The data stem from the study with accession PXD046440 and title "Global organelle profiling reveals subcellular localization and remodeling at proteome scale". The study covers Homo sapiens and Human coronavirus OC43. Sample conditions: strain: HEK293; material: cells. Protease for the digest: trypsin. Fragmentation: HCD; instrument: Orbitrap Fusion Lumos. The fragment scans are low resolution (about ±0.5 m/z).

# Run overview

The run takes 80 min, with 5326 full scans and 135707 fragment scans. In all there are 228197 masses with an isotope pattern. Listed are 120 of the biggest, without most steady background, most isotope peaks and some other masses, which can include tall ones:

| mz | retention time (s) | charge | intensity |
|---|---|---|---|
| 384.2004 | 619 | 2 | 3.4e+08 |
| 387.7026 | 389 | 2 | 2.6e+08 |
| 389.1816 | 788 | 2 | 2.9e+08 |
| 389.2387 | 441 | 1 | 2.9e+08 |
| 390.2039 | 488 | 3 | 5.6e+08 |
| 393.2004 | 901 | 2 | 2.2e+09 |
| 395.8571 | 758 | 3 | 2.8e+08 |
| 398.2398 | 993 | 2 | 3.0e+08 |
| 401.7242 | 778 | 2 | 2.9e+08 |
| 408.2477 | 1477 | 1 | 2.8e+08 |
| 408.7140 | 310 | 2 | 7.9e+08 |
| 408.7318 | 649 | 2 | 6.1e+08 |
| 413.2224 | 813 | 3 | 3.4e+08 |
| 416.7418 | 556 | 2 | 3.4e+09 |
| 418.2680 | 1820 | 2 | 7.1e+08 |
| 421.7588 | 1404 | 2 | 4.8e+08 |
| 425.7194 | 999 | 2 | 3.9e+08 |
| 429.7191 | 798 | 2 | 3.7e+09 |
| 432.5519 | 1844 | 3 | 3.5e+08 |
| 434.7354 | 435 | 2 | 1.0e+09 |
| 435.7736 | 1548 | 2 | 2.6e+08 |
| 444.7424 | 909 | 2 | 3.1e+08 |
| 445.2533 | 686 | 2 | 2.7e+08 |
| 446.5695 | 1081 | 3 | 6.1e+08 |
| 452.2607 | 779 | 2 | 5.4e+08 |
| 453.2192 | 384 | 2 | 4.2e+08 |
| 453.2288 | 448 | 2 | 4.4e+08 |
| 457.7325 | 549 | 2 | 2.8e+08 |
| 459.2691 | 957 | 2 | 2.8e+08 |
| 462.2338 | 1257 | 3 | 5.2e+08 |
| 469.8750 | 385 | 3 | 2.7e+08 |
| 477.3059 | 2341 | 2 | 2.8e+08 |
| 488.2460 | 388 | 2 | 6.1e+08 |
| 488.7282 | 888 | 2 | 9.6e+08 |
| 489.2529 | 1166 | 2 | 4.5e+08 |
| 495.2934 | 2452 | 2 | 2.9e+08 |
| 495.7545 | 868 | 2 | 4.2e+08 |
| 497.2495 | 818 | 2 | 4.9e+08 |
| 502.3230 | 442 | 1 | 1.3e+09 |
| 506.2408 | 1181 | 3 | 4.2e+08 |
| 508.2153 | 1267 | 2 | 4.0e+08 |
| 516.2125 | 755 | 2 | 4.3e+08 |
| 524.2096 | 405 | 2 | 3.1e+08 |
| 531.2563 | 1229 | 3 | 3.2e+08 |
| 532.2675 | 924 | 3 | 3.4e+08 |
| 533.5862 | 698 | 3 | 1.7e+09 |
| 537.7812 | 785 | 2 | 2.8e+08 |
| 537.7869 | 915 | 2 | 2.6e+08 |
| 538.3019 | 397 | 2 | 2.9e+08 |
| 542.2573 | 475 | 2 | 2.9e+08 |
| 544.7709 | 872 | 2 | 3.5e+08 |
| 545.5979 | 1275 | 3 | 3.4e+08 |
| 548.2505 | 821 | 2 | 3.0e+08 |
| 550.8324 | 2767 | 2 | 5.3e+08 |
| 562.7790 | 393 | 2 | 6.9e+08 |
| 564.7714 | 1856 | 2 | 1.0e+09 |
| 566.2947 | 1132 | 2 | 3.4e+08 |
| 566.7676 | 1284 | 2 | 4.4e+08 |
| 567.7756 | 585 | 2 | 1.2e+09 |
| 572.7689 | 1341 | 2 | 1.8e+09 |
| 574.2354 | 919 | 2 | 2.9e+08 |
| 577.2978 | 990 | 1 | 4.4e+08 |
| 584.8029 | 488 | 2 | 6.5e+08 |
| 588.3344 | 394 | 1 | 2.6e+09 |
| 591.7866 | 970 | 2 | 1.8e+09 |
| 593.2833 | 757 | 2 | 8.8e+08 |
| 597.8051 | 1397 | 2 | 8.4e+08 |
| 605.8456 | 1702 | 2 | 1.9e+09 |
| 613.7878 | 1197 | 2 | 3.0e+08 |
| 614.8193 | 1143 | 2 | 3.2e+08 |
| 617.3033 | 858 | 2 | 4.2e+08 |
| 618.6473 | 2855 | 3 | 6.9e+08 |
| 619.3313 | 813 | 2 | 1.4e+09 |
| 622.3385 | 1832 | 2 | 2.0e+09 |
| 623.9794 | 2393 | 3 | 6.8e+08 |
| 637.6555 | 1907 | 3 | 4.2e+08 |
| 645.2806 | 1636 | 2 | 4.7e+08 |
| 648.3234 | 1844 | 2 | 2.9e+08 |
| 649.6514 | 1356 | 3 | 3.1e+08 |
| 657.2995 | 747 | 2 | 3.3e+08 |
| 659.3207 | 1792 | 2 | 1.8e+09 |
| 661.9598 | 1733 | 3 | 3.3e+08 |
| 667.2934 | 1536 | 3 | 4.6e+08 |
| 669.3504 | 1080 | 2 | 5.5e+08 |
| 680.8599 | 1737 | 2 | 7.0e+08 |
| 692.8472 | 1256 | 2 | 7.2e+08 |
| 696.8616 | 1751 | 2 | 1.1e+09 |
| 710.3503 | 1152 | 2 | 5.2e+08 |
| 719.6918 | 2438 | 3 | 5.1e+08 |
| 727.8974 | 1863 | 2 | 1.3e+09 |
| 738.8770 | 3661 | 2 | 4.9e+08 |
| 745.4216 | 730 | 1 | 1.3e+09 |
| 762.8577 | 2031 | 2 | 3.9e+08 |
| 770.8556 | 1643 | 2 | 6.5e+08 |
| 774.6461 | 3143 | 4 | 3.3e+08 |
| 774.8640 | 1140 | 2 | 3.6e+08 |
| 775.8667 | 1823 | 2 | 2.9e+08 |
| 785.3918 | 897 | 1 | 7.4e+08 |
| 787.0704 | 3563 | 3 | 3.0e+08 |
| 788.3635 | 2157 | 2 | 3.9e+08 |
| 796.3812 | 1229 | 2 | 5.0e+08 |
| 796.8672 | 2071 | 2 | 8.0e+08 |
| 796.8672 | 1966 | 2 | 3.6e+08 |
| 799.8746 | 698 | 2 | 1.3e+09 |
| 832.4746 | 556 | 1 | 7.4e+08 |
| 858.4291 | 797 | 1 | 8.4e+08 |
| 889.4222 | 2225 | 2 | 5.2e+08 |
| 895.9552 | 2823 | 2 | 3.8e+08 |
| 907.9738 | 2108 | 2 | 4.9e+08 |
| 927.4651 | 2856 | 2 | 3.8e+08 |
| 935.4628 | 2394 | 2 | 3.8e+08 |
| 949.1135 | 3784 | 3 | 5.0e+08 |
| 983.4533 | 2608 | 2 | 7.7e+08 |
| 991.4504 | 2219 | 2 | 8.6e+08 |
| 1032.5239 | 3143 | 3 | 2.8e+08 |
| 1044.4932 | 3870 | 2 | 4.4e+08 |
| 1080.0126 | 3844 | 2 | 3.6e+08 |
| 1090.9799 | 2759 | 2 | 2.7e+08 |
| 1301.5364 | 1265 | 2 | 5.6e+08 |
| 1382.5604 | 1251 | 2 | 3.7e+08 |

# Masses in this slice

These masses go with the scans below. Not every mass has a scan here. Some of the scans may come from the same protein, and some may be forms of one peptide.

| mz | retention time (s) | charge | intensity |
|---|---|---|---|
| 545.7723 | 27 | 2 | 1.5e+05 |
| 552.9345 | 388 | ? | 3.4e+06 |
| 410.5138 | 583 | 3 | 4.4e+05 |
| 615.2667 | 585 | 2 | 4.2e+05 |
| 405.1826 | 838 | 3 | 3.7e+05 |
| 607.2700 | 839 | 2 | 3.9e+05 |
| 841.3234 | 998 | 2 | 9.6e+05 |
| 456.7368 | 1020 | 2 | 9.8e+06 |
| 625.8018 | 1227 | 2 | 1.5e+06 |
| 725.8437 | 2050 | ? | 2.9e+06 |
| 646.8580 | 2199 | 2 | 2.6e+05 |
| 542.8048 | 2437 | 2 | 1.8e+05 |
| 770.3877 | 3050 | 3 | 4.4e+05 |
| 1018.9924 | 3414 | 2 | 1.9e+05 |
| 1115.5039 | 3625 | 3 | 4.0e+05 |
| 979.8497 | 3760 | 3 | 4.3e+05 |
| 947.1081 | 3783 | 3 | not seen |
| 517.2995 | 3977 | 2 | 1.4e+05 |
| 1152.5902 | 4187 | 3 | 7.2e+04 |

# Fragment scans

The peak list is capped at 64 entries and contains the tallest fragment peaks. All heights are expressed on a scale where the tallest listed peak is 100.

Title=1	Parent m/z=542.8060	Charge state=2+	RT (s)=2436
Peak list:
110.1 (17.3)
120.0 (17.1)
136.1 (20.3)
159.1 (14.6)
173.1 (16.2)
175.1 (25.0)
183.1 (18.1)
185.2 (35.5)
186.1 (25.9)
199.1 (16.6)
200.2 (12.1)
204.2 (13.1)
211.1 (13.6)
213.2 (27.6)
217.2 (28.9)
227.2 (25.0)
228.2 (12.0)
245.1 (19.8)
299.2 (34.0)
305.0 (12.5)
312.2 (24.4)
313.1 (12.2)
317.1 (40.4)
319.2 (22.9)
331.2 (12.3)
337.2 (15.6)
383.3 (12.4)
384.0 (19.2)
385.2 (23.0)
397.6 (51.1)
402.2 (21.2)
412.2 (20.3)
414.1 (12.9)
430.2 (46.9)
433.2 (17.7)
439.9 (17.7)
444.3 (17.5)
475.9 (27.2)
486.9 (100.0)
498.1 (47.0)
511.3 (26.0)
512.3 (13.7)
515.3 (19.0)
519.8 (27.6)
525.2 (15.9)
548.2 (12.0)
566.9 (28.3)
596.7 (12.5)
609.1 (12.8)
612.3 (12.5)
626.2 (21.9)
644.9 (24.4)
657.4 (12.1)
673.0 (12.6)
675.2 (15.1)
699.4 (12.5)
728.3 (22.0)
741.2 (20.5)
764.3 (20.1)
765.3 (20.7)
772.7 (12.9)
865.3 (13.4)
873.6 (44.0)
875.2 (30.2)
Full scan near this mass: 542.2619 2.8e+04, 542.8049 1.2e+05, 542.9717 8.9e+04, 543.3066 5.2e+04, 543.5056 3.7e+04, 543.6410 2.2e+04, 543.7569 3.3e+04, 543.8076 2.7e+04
Explained peaks: no ion series assigned
Possible identities: no reliable match

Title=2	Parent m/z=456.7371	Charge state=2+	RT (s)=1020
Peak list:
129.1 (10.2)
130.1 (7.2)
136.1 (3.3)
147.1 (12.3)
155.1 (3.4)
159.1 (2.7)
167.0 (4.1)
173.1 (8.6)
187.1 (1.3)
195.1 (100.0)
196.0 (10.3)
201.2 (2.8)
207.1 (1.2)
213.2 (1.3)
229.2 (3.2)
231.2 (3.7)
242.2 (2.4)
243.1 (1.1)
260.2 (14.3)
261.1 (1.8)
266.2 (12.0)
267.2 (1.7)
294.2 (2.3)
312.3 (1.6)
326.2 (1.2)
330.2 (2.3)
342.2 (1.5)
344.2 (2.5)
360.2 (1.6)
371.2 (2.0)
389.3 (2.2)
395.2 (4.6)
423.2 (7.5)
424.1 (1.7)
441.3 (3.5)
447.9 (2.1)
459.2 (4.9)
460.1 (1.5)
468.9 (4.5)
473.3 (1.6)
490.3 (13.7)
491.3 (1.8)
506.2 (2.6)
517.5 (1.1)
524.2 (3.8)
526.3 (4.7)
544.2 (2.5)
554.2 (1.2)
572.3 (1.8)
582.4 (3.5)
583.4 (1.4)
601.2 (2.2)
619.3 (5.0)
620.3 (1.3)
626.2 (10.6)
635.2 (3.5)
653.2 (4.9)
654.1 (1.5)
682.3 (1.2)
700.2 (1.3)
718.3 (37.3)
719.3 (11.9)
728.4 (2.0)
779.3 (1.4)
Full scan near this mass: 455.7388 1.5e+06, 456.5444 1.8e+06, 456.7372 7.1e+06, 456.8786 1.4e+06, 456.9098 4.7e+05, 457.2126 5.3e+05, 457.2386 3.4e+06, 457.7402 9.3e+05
Explained peaks: 129.1 y1-H2O, 136.1 Y immonium, 147.1 y1, 155.1 b2-H2O, 173.1 b2, 260.2 y2 or b3, 389.3 b4, 423.2 y3, 424.1 y3 iso1, 490.3 b5, 491.3 b5 iso1, 524.2 y4, 653.2 b6, 654.1 b6 iso1
Possible identities:
1. ATSETYLK: 0.99
Source protein: AFG1-like ATPase (AFG1L, Q8WV93)

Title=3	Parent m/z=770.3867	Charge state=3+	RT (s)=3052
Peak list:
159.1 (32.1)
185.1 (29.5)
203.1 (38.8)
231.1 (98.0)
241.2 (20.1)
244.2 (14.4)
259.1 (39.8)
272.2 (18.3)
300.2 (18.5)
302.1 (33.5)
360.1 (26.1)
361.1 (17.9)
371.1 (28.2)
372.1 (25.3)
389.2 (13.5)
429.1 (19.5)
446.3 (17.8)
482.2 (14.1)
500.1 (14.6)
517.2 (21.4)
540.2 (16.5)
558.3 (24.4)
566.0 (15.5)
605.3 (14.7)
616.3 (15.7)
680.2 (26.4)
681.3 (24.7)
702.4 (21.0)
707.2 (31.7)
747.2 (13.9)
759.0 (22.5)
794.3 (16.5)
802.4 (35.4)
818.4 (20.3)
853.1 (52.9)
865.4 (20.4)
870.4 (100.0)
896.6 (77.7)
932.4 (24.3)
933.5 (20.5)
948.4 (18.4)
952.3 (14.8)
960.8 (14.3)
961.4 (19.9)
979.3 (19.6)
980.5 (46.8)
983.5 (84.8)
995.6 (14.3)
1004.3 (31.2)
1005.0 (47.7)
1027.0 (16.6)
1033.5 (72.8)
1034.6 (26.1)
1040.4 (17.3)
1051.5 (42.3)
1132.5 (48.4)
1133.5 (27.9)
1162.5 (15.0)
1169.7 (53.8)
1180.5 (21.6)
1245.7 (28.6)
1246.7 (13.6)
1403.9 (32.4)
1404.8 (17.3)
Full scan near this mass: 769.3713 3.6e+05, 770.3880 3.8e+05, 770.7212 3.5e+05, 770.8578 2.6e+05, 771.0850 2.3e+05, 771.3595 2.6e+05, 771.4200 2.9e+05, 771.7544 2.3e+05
Explained peaks: 203.1 a2, 231.1 b2, 302.1 b3, 371.1 b4-H2O, 389.2 b4, 500.1 b5-H2O, 605.3 b6, 616.3 y5, 702.4 y13++, 759.0 y14++, 802.4 y15++, 818.4 y7, 853.1 y16++, 896.6 y17++, 932.4 y8, 961.4 y18++, 1005.0 y19++, 1033.5 y9, 1034.6 y9 iso1, 1040.4 y20++, 1132.5 y10, 1133.5 y10 iso1, 1245.7 y11, 1246.7 y11 iso1, 1403.9 y13, 1404.8 y13 iso1
Possible identities:
1. DDASESTSLSALVTNSDLSLRK: 0.99
Source protein: FGFR1 oncogene partner 2 (FGFR1OP2, Q9NVK5)

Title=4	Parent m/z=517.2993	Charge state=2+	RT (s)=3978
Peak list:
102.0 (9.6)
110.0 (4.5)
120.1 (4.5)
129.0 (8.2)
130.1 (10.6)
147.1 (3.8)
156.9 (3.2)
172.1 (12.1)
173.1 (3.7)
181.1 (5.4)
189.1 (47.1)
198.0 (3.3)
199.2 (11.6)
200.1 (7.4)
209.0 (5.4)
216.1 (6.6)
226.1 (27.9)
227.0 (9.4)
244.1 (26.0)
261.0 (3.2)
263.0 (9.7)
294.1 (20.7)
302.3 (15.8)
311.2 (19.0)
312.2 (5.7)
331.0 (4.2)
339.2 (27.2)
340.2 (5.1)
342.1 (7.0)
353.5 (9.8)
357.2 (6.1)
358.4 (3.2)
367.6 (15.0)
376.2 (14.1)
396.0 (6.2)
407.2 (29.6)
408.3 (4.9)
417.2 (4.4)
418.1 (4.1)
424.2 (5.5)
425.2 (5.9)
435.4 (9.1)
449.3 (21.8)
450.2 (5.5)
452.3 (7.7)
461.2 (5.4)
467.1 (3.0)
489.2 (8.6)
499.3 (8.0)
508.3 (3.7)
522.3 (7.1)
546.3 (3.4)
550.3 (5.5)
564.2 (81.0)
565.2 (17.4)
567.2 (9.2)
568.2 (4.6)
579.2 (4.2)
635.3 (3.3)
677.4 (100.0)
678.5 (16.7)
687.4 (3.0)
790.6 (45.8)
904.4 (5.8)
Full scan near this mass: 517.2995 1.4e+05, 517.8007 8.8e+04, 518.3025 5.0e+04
Explained peaks: no ion series assigned
Possible identities: none found

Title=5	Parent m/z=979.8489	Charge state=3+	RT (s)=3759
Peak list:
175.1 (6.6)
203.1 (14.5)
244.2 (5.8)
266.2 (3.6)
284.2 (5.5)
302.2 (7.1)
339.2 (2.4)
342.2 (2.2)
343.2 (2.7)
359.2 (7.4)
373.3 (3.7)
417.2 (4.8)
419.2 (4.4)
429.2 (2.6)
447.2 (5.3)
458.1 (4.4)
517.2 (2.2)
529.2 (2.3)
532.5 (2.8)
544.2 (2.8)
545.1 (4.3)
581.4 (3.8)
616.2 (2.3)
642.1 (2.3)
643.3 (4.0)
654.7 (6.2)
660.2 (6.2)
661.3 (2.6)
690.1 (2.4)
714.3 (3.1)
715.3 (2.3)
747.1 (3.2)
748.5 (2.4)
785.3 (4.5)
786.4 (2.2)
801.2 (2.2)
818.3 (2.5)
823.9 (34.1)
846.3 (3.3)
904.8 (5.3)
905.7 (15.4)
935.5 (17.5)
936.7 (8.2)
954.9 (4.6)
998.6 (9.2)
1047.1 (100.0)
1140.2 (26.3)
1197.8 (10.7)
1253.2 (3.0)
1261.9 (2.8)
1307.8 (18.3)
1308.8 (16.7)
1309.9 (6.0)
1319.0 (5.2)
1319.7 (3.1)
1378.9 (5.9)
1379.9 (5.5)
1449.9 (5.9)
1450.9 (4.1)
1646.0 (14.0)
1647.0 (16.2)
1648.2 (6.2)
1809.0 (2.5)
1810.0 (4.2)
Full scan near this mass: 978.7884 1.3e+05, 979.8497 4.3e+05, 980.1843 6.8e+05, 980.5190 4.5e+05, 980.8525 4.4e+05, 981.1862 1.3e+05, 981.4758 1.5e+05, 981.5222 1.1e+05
Explained peaks: 203.1 b2, 284.2 b3-H2O, 302.2 b3, 417.2 b4, 532.5 y10++, 545.1 b5, 581.4 y5, 643.3 b6-NH3, 660.2 b6, 661.3 b6 iso1, 690.1 y13++, 823.9 y16++, 846.3 b7, 935.5 y9, 998.6 y19++, 1307.8 y12, 1308.8 y12 iso1, 1319.0 y24++, 1378.9 y13, 1379.9 y13 iso1, 1449.9 y14, 1450.9 y14 iso1, 1646.0 y16, 1647.0 y16 iso1, 1809.0 y17
Possible identities:
1. MAVDQDWPSVYPVAAPFKPSAVPLPVR: 0.99
Source protein: Small ribosomal subunit protein mS35 (MRPS35, P82673)

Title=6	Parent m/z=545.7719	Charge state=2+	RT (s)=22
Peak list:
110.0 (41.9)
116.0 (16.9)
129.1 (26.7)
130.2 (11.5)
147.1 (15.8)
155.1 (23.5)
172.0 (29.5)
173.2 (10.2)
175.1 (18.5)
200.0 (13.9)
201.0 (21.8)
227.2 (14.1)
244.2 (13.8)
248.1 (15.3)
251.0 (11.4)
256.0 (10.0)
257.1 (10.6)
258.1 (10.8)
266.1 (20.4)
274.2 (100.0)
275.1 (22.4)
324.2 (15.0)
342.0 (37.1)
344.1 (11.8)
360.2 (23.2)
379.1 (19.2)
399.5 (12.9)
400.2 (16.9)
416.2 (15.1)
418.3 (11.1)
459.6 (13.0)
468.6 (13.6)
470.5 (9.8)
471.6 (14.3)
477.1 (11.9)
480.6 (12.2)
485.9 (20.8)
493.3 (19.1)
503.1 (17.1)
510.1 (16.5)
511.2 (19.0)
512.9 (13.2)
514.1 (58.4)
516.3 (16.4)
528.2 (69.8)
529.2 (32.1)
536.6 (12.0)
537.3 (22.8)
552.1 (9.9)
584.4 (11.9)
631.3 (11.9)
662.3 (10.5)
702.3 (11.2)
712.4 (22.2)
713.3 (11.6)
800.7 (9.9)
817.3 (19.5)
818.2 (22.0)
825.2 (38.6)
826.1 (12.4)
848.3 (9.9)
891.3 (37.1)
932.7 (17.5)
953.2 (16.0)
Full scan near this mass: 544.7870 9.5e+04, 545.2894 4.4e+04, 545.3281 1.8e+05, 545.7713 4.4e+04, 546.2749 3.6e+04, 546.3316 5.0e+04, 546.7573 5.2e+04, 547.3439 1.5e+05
Explained peaks: 175.1 y1, 248.1 b2-H2O, 257.1 y2-NH3, 266.1 b2, 274.2 y2, 379.1 b3, 516.3 b4, 536.6 prec-H2O++, 631.3 b5, 702.3 b6, 712.4 y6, 713.3 y6 iso1, 817.3 b7, 825.2 y7, 826.1 y7 iso1
Possible identities:
1. HQIHDADVR: 0.99
Source protein: Plexin-A1 (PLXNA1, Q9UIW2)

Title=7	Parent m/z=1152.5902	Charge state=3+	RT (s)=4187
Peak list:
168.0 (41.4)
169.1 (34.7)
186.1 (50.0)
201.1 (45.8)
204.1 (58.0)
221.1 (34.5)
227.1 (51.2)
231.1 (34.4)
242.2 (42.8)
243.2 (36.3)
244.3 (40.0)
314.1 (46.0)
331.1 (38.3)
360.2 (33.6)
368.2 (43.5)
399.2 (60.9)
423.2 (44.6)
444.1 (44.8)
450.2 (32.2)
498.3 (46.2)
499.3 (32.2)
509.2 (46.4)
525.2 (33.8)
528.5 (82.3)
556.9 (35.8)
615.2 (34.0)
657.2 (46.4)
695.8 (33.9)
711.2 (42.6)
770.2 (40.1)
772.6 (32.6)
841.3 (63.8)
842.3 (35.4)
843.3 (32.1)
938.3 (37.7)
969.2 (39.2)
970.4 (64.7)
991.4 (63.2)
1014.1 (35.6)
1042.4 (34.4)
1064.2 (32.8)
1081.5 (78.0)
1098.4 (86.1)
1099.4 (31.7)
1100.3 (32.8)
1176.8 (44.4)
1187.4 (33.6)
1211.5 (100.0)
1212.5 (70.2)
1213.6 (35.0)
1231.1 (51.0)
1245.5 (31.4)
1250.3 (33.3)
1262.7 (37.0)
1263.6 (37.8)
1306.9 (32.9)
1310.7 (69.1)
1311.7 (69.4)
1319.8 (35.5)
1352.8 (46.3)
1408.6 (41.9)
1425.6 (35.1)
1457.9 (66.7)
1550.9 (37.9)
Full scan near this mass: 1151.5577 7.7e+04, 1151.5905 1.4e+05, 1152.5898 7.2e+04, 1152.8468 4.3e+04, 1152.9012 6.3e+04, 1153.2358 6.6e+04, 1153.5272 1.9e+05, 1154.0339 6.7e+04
Explained peaks: no ion series assigned
Possible identities: unidentified

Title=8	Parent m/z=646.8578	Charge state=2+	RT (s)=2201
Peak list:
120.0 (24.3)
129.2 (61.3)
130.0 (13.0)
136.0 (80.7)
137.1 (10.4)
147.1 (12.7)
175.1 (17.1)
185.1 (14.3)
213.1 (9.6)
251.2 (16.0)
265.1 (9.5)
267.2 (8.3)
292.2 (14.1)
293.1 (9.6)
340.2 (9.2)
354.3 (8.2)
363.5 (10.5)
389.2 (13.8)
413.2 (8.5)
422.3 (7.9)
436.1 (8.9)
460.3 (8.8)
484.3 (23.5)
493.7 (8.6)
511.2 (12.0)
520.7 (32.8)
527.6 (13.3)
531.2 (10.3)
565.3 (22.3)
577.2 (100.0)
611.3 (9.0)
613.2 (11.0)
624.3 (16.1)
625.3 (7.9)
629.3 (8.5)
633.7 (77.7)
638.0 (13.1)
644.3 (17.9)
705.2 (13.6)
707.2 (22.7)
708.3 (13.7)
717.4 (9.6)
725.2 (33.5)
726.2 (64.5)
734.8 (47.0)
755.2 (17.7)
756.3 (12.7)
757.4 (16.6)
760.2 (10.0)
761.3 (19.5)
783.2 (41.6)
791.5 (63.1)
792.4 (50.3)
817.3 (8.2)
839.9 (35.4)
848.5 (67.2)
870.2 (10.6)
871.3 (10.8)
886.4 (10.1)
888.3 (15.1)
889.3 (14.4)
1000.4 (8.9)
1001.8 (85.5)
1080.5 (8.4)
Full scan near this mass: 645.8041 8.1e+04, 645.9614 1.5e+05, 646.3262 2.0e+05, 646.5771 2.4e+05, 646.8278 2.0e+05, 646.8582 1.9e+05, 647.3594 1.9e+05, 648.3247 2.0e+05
Explained peaks: 129.2 y1-H2O, 147.1 y1, 292.2 b2, 389.2 y3 or b3-H2O, 460.3 y4, 531.2 y5, 638.0 prec-H2O++, 644.3 y6, 757.4 y7, 886.4 y8 or b8-H2O, 1000.4 b9-NH3, 1001.8 y9
Possible identities:
1. YKDEILAALEK: 0.99
Source protein: Plexin-A1 (PLXNA1, Q9UIW2)

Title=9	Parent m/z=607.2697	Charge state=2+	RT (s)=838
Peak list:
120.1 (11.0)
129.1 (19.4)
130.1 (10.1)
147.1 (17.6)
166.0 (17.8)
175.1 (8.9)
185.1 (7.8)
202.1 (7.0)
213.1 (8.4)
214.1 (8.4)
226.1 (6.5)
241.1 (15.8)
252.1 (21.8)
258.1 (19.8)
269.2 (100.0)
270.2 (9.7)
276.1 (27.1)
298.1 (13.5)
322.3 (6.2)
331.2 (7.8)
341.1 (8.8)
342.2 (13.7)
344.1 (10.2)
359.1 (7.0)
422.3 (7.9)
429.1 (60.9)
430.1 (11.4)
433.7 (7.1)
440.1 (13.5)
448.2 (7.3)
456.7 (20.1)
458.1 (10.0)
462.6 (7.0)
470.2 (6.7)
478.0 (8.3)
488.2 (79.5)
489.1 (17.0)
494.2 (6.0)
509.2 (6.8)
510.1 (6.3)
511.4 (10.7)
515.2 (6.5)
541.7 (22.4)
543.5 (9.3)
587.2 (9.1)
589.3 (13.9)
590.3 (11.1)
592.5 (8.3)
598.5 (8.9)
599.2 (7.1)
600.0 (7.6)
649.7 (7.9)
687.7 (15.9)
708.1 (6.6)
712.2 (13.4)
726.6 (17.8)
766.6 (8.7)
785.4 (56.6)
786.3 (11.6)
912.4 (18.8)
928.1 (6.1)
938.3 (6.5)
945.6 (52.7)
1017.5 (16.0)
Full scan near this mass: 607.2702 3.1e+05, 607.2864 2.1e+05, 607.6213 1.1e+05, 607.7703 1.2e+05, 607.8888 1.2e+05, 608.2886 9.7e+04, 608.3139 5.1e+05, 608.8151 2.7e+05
Explained peaks: 129.1 y1-H2O, 147.1 y1, 241.1 a2, 258.1 y2-H2O, 269.2 b2, 276.1 y2, 429.1 b3, 430.1 b3 iso1, 470.2 y4-H2O, 488.2 y4, 489.1 y4 iso1, 509.2 b4-NH3, 541.7 y9++, 587.2 y5, 598.5 prec-H2O++, 785.4 y7, 786.3 y7 iso1, 938.3 b8, 945.6 y8
Possible identities:
1. MHC(+57.02)PTVPDEK: 0.99
Source protein: tRNA N(3)-cytidine methyltransferase METTL8, mitochondrial (METTL8, Q9H825)

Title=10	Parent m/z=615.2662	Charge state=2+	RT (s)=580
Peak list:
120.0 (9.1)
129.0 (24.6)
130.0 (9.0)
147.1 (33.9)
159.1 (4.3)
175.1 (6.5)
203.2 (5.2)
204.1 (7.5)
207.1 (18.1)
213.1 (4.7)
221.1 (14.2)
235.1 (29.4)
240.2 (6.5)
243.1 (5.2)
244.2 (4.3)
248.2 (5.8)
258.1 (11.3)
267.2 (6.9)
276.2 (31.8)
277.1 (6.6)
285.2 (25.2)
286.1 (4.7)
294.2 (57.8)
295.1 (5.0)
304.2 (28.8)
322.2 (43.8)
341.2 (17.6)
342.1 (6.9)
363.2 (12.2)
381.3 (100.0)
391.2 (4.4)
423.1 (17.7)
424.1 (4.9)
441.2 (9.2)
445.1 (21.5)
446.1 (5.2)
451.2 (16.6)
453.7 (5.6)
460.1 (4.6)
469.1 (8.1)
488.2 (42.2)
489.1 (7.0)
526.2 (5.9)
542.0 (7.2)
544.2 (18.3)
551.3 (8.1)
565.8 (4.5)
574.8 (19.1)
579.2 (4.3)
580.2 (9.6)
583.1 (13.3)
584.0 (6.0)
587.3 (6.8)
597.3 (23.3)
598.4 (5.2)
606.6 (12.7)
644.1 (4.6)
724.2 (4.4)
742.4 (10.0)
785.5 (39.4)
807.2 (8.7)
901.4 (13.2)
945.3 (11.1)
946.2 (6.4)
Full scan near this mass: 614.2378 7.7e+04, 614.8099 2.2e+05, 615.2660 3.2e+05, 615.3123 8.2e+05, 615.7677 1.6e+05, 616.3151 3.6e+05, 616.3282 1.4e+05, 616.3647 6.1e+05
Against scan 9, this peptide measures about 15.99 Da heavier. Shared peaks include that scan's y1, y2, y4, y5 and y7. Shifted by that mass: that scan's b2 to 285.2, b3 to 445.1.
Explained peaks: 120.0 a1, 129.0 y1-H2O, 147.1 y1, 258.1 y2-H2O, 267.2 b2-H2O, 276.2 y2, 285.2 b2, 294.2 y5++, 322.2 b5++, 391.2 y3, 445.1 b3, 446.1 b3 iso1, 488.2 y4, 489.1 y4 iso1, 587.3 y5, 606.6 prec-H2O++, 742.4 b6, 785.5 y7
Possible identities:
1. M(+15.99)HC(+57.02)PTVPDEK: 0.99
Source protein: tRNA N(3)-cytidine methyltransferase METTL8, mitochondrial (METTL8, Q9H825)

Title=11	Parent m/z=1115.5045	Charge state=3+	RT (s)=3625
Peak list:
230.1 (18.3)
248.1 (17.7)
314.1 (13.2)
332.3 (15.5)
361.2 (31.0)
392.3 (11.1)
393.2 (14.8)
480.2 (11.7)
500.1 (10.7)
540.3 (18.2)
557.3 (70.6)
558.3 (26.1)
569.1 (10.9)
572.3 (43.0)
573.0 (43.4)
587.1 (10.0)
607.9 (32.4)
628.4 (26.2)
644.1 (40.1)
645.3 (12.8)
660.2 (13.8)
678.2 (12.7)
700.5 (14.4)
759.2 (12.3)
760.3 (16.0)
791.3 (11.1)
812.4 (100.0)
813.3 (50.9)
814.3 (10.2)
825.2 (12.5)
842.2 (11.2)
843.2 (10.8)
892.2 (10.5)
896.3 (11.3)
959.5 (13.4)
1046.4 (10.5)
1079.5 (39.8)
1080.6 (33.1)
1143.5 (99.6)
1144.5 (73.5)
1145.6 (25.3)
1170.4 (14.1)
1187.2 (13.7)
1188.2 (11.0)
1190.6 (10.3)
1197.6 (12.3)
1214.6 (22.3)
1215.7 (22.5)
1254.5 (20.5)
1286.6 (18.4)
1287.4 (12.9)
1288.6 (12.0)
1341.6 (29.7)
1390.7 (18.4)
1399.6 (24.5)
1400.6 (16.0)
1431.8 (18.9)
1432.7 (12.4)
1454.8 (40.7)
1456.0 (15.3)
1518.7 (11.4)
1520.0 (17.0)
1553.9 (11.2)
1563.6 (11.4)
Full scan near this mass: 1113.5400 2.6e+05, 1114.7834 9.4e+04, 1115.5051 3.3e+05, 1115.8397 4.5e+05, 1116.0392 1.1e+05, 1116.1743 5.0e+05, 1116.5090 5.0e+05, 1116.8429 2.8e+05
Explained peaks: 230.1 b2, 248.1 y2, 361.2 y3, 393.2 b3, 480.2 y9++, 540.3 y5-NH3, 557.3 y5, 558.3 y5 iso1, 572.3 y11++, 607.9 y12++, 644.1 y6 or b12++, 678.2 b7-NH3, 760.3 y15++, 812.4 y8, 813.3 y8 iso1, 825.2 b8-NH3, 842.2 b8, 892.2 y17++, 959.5 y9, 1046.4 y10, 1079.5 y20++, 1143.5 y11, 1144.5 y11 iso1, 1170.4 b11-NH3, 1197.6 y12-NH3, 1214.6 y12, 1286.6 b12, 1287.4 b12 iso1, 1399.6 b13, 1400.6 b13 iso1, 1431.8 y14, 1432.7 y14 iso1, 1518.7 y15
Possible identities:
1. NDYGTSGFSEEVLYYTSGC(+57.02)APSM(+15.99)PASPVLTK: 0.99
Source protein: Fibronectin type-III domain-containing protein 3A (FNDC3A, Q9Y2H6)

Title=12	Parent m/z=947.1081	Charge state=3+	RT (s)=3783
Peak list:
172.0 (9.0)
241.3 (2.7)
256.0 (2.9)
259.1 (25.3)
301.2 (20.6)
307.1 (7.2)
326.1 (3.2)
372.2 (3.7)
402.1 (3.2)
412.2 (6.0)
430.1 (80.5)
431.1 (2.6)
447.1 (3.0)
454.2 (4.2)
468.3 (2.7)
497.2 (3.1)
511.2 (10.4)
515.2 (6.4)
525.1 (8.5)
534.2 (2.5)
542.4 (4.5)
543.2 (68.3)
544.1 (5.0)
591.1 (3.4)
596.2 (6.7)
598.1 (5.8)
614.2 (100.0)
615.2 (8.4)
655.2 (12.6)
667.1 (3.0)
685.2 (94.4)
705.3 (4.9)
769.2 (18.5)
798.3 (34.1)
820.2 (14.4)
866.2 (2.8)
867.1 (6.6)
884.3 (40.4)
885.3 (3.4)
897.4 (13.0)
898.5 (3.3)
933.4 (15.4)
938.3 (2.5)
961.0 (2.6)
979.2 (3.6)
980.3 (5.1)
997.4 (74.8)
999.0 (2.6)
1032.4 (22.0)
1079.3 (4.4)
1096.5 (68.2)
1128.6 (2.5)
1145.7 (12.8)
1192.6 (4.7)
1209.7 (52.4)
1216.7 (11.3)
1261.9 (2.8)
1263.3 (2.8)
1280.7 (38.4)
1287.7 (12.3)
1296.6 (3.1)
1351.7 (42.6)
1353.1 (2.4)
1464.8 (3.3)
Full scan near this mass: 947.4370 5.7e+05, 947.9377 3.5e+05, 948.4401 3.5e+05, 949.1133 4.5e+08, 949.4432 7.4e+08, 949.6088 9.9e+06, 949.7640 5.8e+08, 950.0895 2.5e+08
Explained peaks: 256.0 y4++, 307.1 y2, 454.2 y3, 511.2 y4, 598.1 y5, 655.2 y6, 769.2 y7, 798.3 y15++, 884.3 y8, 885.3 y8 iso1, 980.3 y9-NH3, 997.4 y9, 1096.5 y10, 1209.7 y11
Possible identities:
1. ALQLNELTMDDDTAVLVIDNGSGM(+15.99)C(+57.02)K: 0.90
Source protein: POTE ankyrin domain family member E (POTEE, Q6S8J3) (or a close relative)

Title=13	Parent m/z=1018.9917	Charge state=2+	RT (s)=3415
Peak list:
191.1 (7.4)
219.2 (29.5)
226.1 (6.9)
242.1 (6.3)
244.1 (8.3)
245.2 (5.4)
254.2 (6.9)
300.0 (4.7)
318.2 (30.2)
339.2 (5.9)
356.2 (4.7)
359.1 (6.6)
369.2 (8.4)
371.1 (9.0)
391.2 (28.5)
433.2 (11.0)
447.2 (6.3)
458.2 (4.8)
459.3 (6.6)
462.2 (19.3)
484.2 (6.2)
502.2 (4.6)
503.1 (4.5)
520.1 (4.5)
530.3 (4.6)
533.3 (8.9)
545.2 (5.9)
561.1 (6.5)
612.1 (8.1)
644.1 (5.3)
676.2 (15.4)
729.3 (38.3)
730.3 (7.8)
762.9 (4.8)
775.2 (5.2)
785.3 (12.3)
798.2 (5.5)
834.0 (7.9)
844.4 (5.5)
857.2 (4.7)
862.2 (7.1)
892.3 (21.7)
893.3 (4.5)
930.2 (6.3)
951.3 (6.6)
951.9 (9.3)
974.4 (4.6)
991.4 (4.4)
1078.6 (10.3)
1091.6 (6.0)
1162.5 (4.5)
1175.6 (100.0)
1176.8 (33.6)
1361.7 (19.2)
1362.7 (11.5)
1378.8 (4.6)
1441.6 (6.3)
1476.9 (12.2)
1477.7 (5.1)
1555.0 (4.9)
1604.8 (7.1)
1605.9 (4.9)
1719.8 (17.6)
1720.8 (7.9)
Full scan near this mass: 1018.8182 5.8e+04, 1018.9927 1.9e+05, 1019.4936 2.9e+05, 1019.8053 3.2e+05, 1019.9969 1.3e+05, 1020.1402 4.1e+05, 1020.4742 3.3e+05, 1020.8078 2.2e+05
Explained peaks: 191.1 a2, 219.2 b2, 300.0 b3-H2O, 318.2 b3, 391.2 y3, 433.2 b4, 462.2 y4, 533.3 y5, 676.2 b6, 729.3 y7, 730.3 y7 iso1, 844.4 b7-H2O, 892.3 y8, 893.3 y8 iso1, 1078.6 y10, 1175.6 y11, 1361.7 y12, 1362.7 y12 iso1, 1476.9 y13, 1477.7 y13 iso1, 1604.8 y14, 1605.9 y14 iso1, 1719.8 y15, 1720.8 y15 iso1
Possible identities:
1. M(+15.99)AVDQDWPSVYPVAAPFK: 0.98
Source protein: Small ribosomal subunit protein mS35 (MRPS35, P82673)

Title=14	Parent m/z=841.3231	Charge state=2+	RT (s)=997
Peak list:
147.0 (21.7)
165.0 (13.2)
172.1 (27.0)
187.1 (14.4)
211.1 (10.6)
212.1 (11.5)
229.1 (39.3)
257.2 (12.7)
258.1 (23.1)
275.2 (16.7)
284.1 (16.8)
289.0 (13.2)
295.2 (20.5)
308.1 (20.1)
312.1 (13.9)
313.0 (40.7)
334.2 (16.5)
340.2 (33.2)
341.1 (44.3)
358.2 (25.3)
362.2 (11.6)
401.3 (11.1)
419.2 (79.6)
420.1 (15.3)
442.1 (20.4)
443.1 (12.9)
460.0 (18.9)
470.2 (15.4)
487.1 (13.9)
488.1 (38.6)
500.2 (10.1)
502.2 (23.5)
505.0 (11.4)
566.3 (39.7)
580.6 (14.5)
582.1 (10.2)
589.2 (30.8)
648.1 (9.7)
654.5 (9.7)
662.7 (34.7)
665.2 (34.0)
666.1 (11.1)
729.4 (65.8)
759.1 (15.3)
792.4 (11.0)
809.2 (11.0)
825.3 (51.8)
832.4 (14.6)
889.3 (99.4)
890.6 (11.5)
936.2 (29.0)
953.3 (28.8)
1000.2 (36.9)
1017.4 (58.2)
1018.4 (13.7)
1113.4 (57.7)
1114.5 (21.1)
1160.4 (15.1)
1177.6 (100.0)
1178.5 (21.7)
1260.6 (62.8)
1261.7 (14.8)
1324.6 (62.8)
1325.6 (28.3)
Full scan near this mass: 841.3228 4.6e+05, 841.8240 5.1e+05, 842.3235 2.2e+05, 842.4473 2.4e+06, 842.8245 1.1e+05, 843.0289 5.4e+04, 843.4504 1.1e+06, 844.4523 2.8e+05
Explained peaks: 147.0 y1, 172.1 b2, 211.1 b3-H2O, 212.1 b3-NH3, 229.1 b3, 257.2 y2-H2O, 258.1 y2-NH3, 275.2 y2, 340.2 b4-H2O, 341.1 b4-NH3, 358.2 b4, 362.2 y3, 401.3 y4-H2O, 419.2 y4, 420.1 y4 iso1, 487.1 b5-H2O, 566.3 y5, 589.2 y9++, 662.7 y10++, 665.2 b6, 666.1 b6 iso1, 729.4 y6, 832.4 prec-H2O++, 889.3 y7, 953.3 b8, 1017.4 y8, 1018.4 y8 iso1, 1160.4 y9-NH3, 1177.6 y9, 1178.5 y9 iso1, 1324.6 y10, 1325.6 y10 iso1
Possible identities:
1. GNGEFC(+57.02)QC(+57.02)YM(+15.99)GSQK: 0.99
Source protein: Fibronectin type-III domain-containing protein 3A (FNDC3A, Q9Y2H6)

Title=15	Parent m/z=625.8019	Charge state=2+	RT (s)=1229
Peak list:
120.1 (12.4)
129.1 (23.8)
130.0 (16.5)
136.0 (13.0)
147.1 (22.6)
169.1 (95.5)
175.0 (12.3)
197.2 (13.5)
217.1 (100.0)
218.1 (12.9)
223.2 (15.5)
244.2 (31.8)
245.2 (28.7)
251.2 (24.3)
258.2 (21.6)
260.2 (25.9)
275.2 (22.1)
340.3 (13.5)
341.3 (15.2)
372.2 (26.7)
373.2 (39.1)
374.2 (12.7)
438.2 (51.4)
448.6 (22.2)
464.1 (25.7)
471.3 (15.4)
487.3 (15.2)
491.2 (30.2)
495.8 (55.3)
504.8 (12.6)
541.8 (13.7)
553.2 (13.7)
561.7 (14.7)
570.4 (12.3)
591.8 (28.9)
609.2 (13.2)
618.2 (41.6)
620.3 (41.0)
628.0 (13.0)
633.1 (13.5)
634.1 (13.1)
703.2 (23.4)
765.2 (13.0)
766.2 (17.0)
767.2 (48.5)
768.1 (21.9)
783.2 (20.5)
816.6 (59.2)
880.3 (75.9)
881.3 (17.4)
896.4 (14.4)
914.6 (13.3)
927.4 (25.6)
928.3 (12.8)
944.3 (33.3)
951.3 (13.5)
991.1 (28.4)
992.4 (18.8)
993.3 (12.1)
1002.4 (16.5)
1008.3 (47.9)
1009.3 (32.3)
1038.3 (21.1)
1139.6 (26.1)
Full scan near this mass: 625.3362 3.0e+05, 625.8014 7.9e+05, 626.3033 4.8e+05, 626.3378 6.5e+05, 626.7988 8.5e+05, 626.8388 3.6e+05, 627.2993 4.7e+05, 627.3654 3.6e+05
Explained peaks: no ion series assigned
Possible identities: unknown

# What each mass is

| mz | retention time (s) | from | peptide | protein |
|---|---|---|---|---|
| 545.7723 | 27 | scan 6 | HQIHDADVR | PLXNA1 |
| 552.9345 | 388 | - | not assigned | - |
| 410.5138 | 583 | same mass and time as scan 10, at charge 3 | M(+15.99)HC(+57.02)PTVPDEK | METTL8 |
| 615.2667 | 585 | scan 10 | M(+15.99)HC(+57.02)PTVPDEK | METTL8 |
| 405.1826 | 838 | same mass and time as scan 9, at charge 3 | MHC(+57.02)PTVPDEK | METTL8 |
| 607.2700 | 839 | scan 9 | MHC(+57.02)PTVPDEK | METTL8 |
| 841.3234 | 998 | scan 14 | GNGEFC(+57.02)QC(+57.02)YM(+15.99)GSQK | FNDC3A |
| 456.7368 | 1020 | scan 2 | ATSETYLK | AFG1L |
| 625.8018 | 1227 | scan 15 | not assigned | - |
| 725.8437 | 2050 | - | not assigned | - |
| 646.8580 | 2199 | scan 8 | YKDEILAALEK | PLXNA1 |
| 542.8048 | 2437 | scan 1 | not assigned | - |
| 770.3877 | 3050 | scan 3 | DDASESTSLSALVTNSDLSLRK | FGFR1OP2 |
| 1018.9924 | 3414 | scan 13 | M(+15.99)AVDQDWPSVYPVAAPFK | MRPS35 |
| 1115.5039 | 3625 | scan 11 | NDYGTSGFSEEVLYYTSGC(+57.02)APSM(+15.99)PASPVLTK | FNDC3A |
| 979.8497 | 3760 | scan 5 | MAVDQDWPSVYPVAAPFKPSAVPLPVR | MRPS35 |
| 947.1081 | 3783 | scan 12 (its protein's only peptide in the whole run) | ALQLNELTMDDDTAVLVIDNGSGM(+15.99)C(+57.02)K | POTEE (or a close relative) (rests on one peptide) |
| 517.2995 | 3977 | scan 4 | not assigned | - |
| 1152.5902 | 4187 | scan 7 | not assigned | - |

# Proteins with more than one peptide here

- Scans 5 and 13: 2 peptides of Small ribosomal subunit protein mS35 (MRPS35, P82673). These scans cover residues 60-86 of its 323 residues.
- Scans 6 and 8: 2 peptides of Plexin-A1 (PLXNA1, Q9UIW2). These scans cover residues 1729-1737 and 1862-1872 of its 1896 residues.
- Scans 11 and 14: 2 peptides of Fibronectin type-III domain-containing protein 3A (FNDC3A, Q9Y2H6). These scans cover residues 413-426 and 447-477 of its 1198 residues.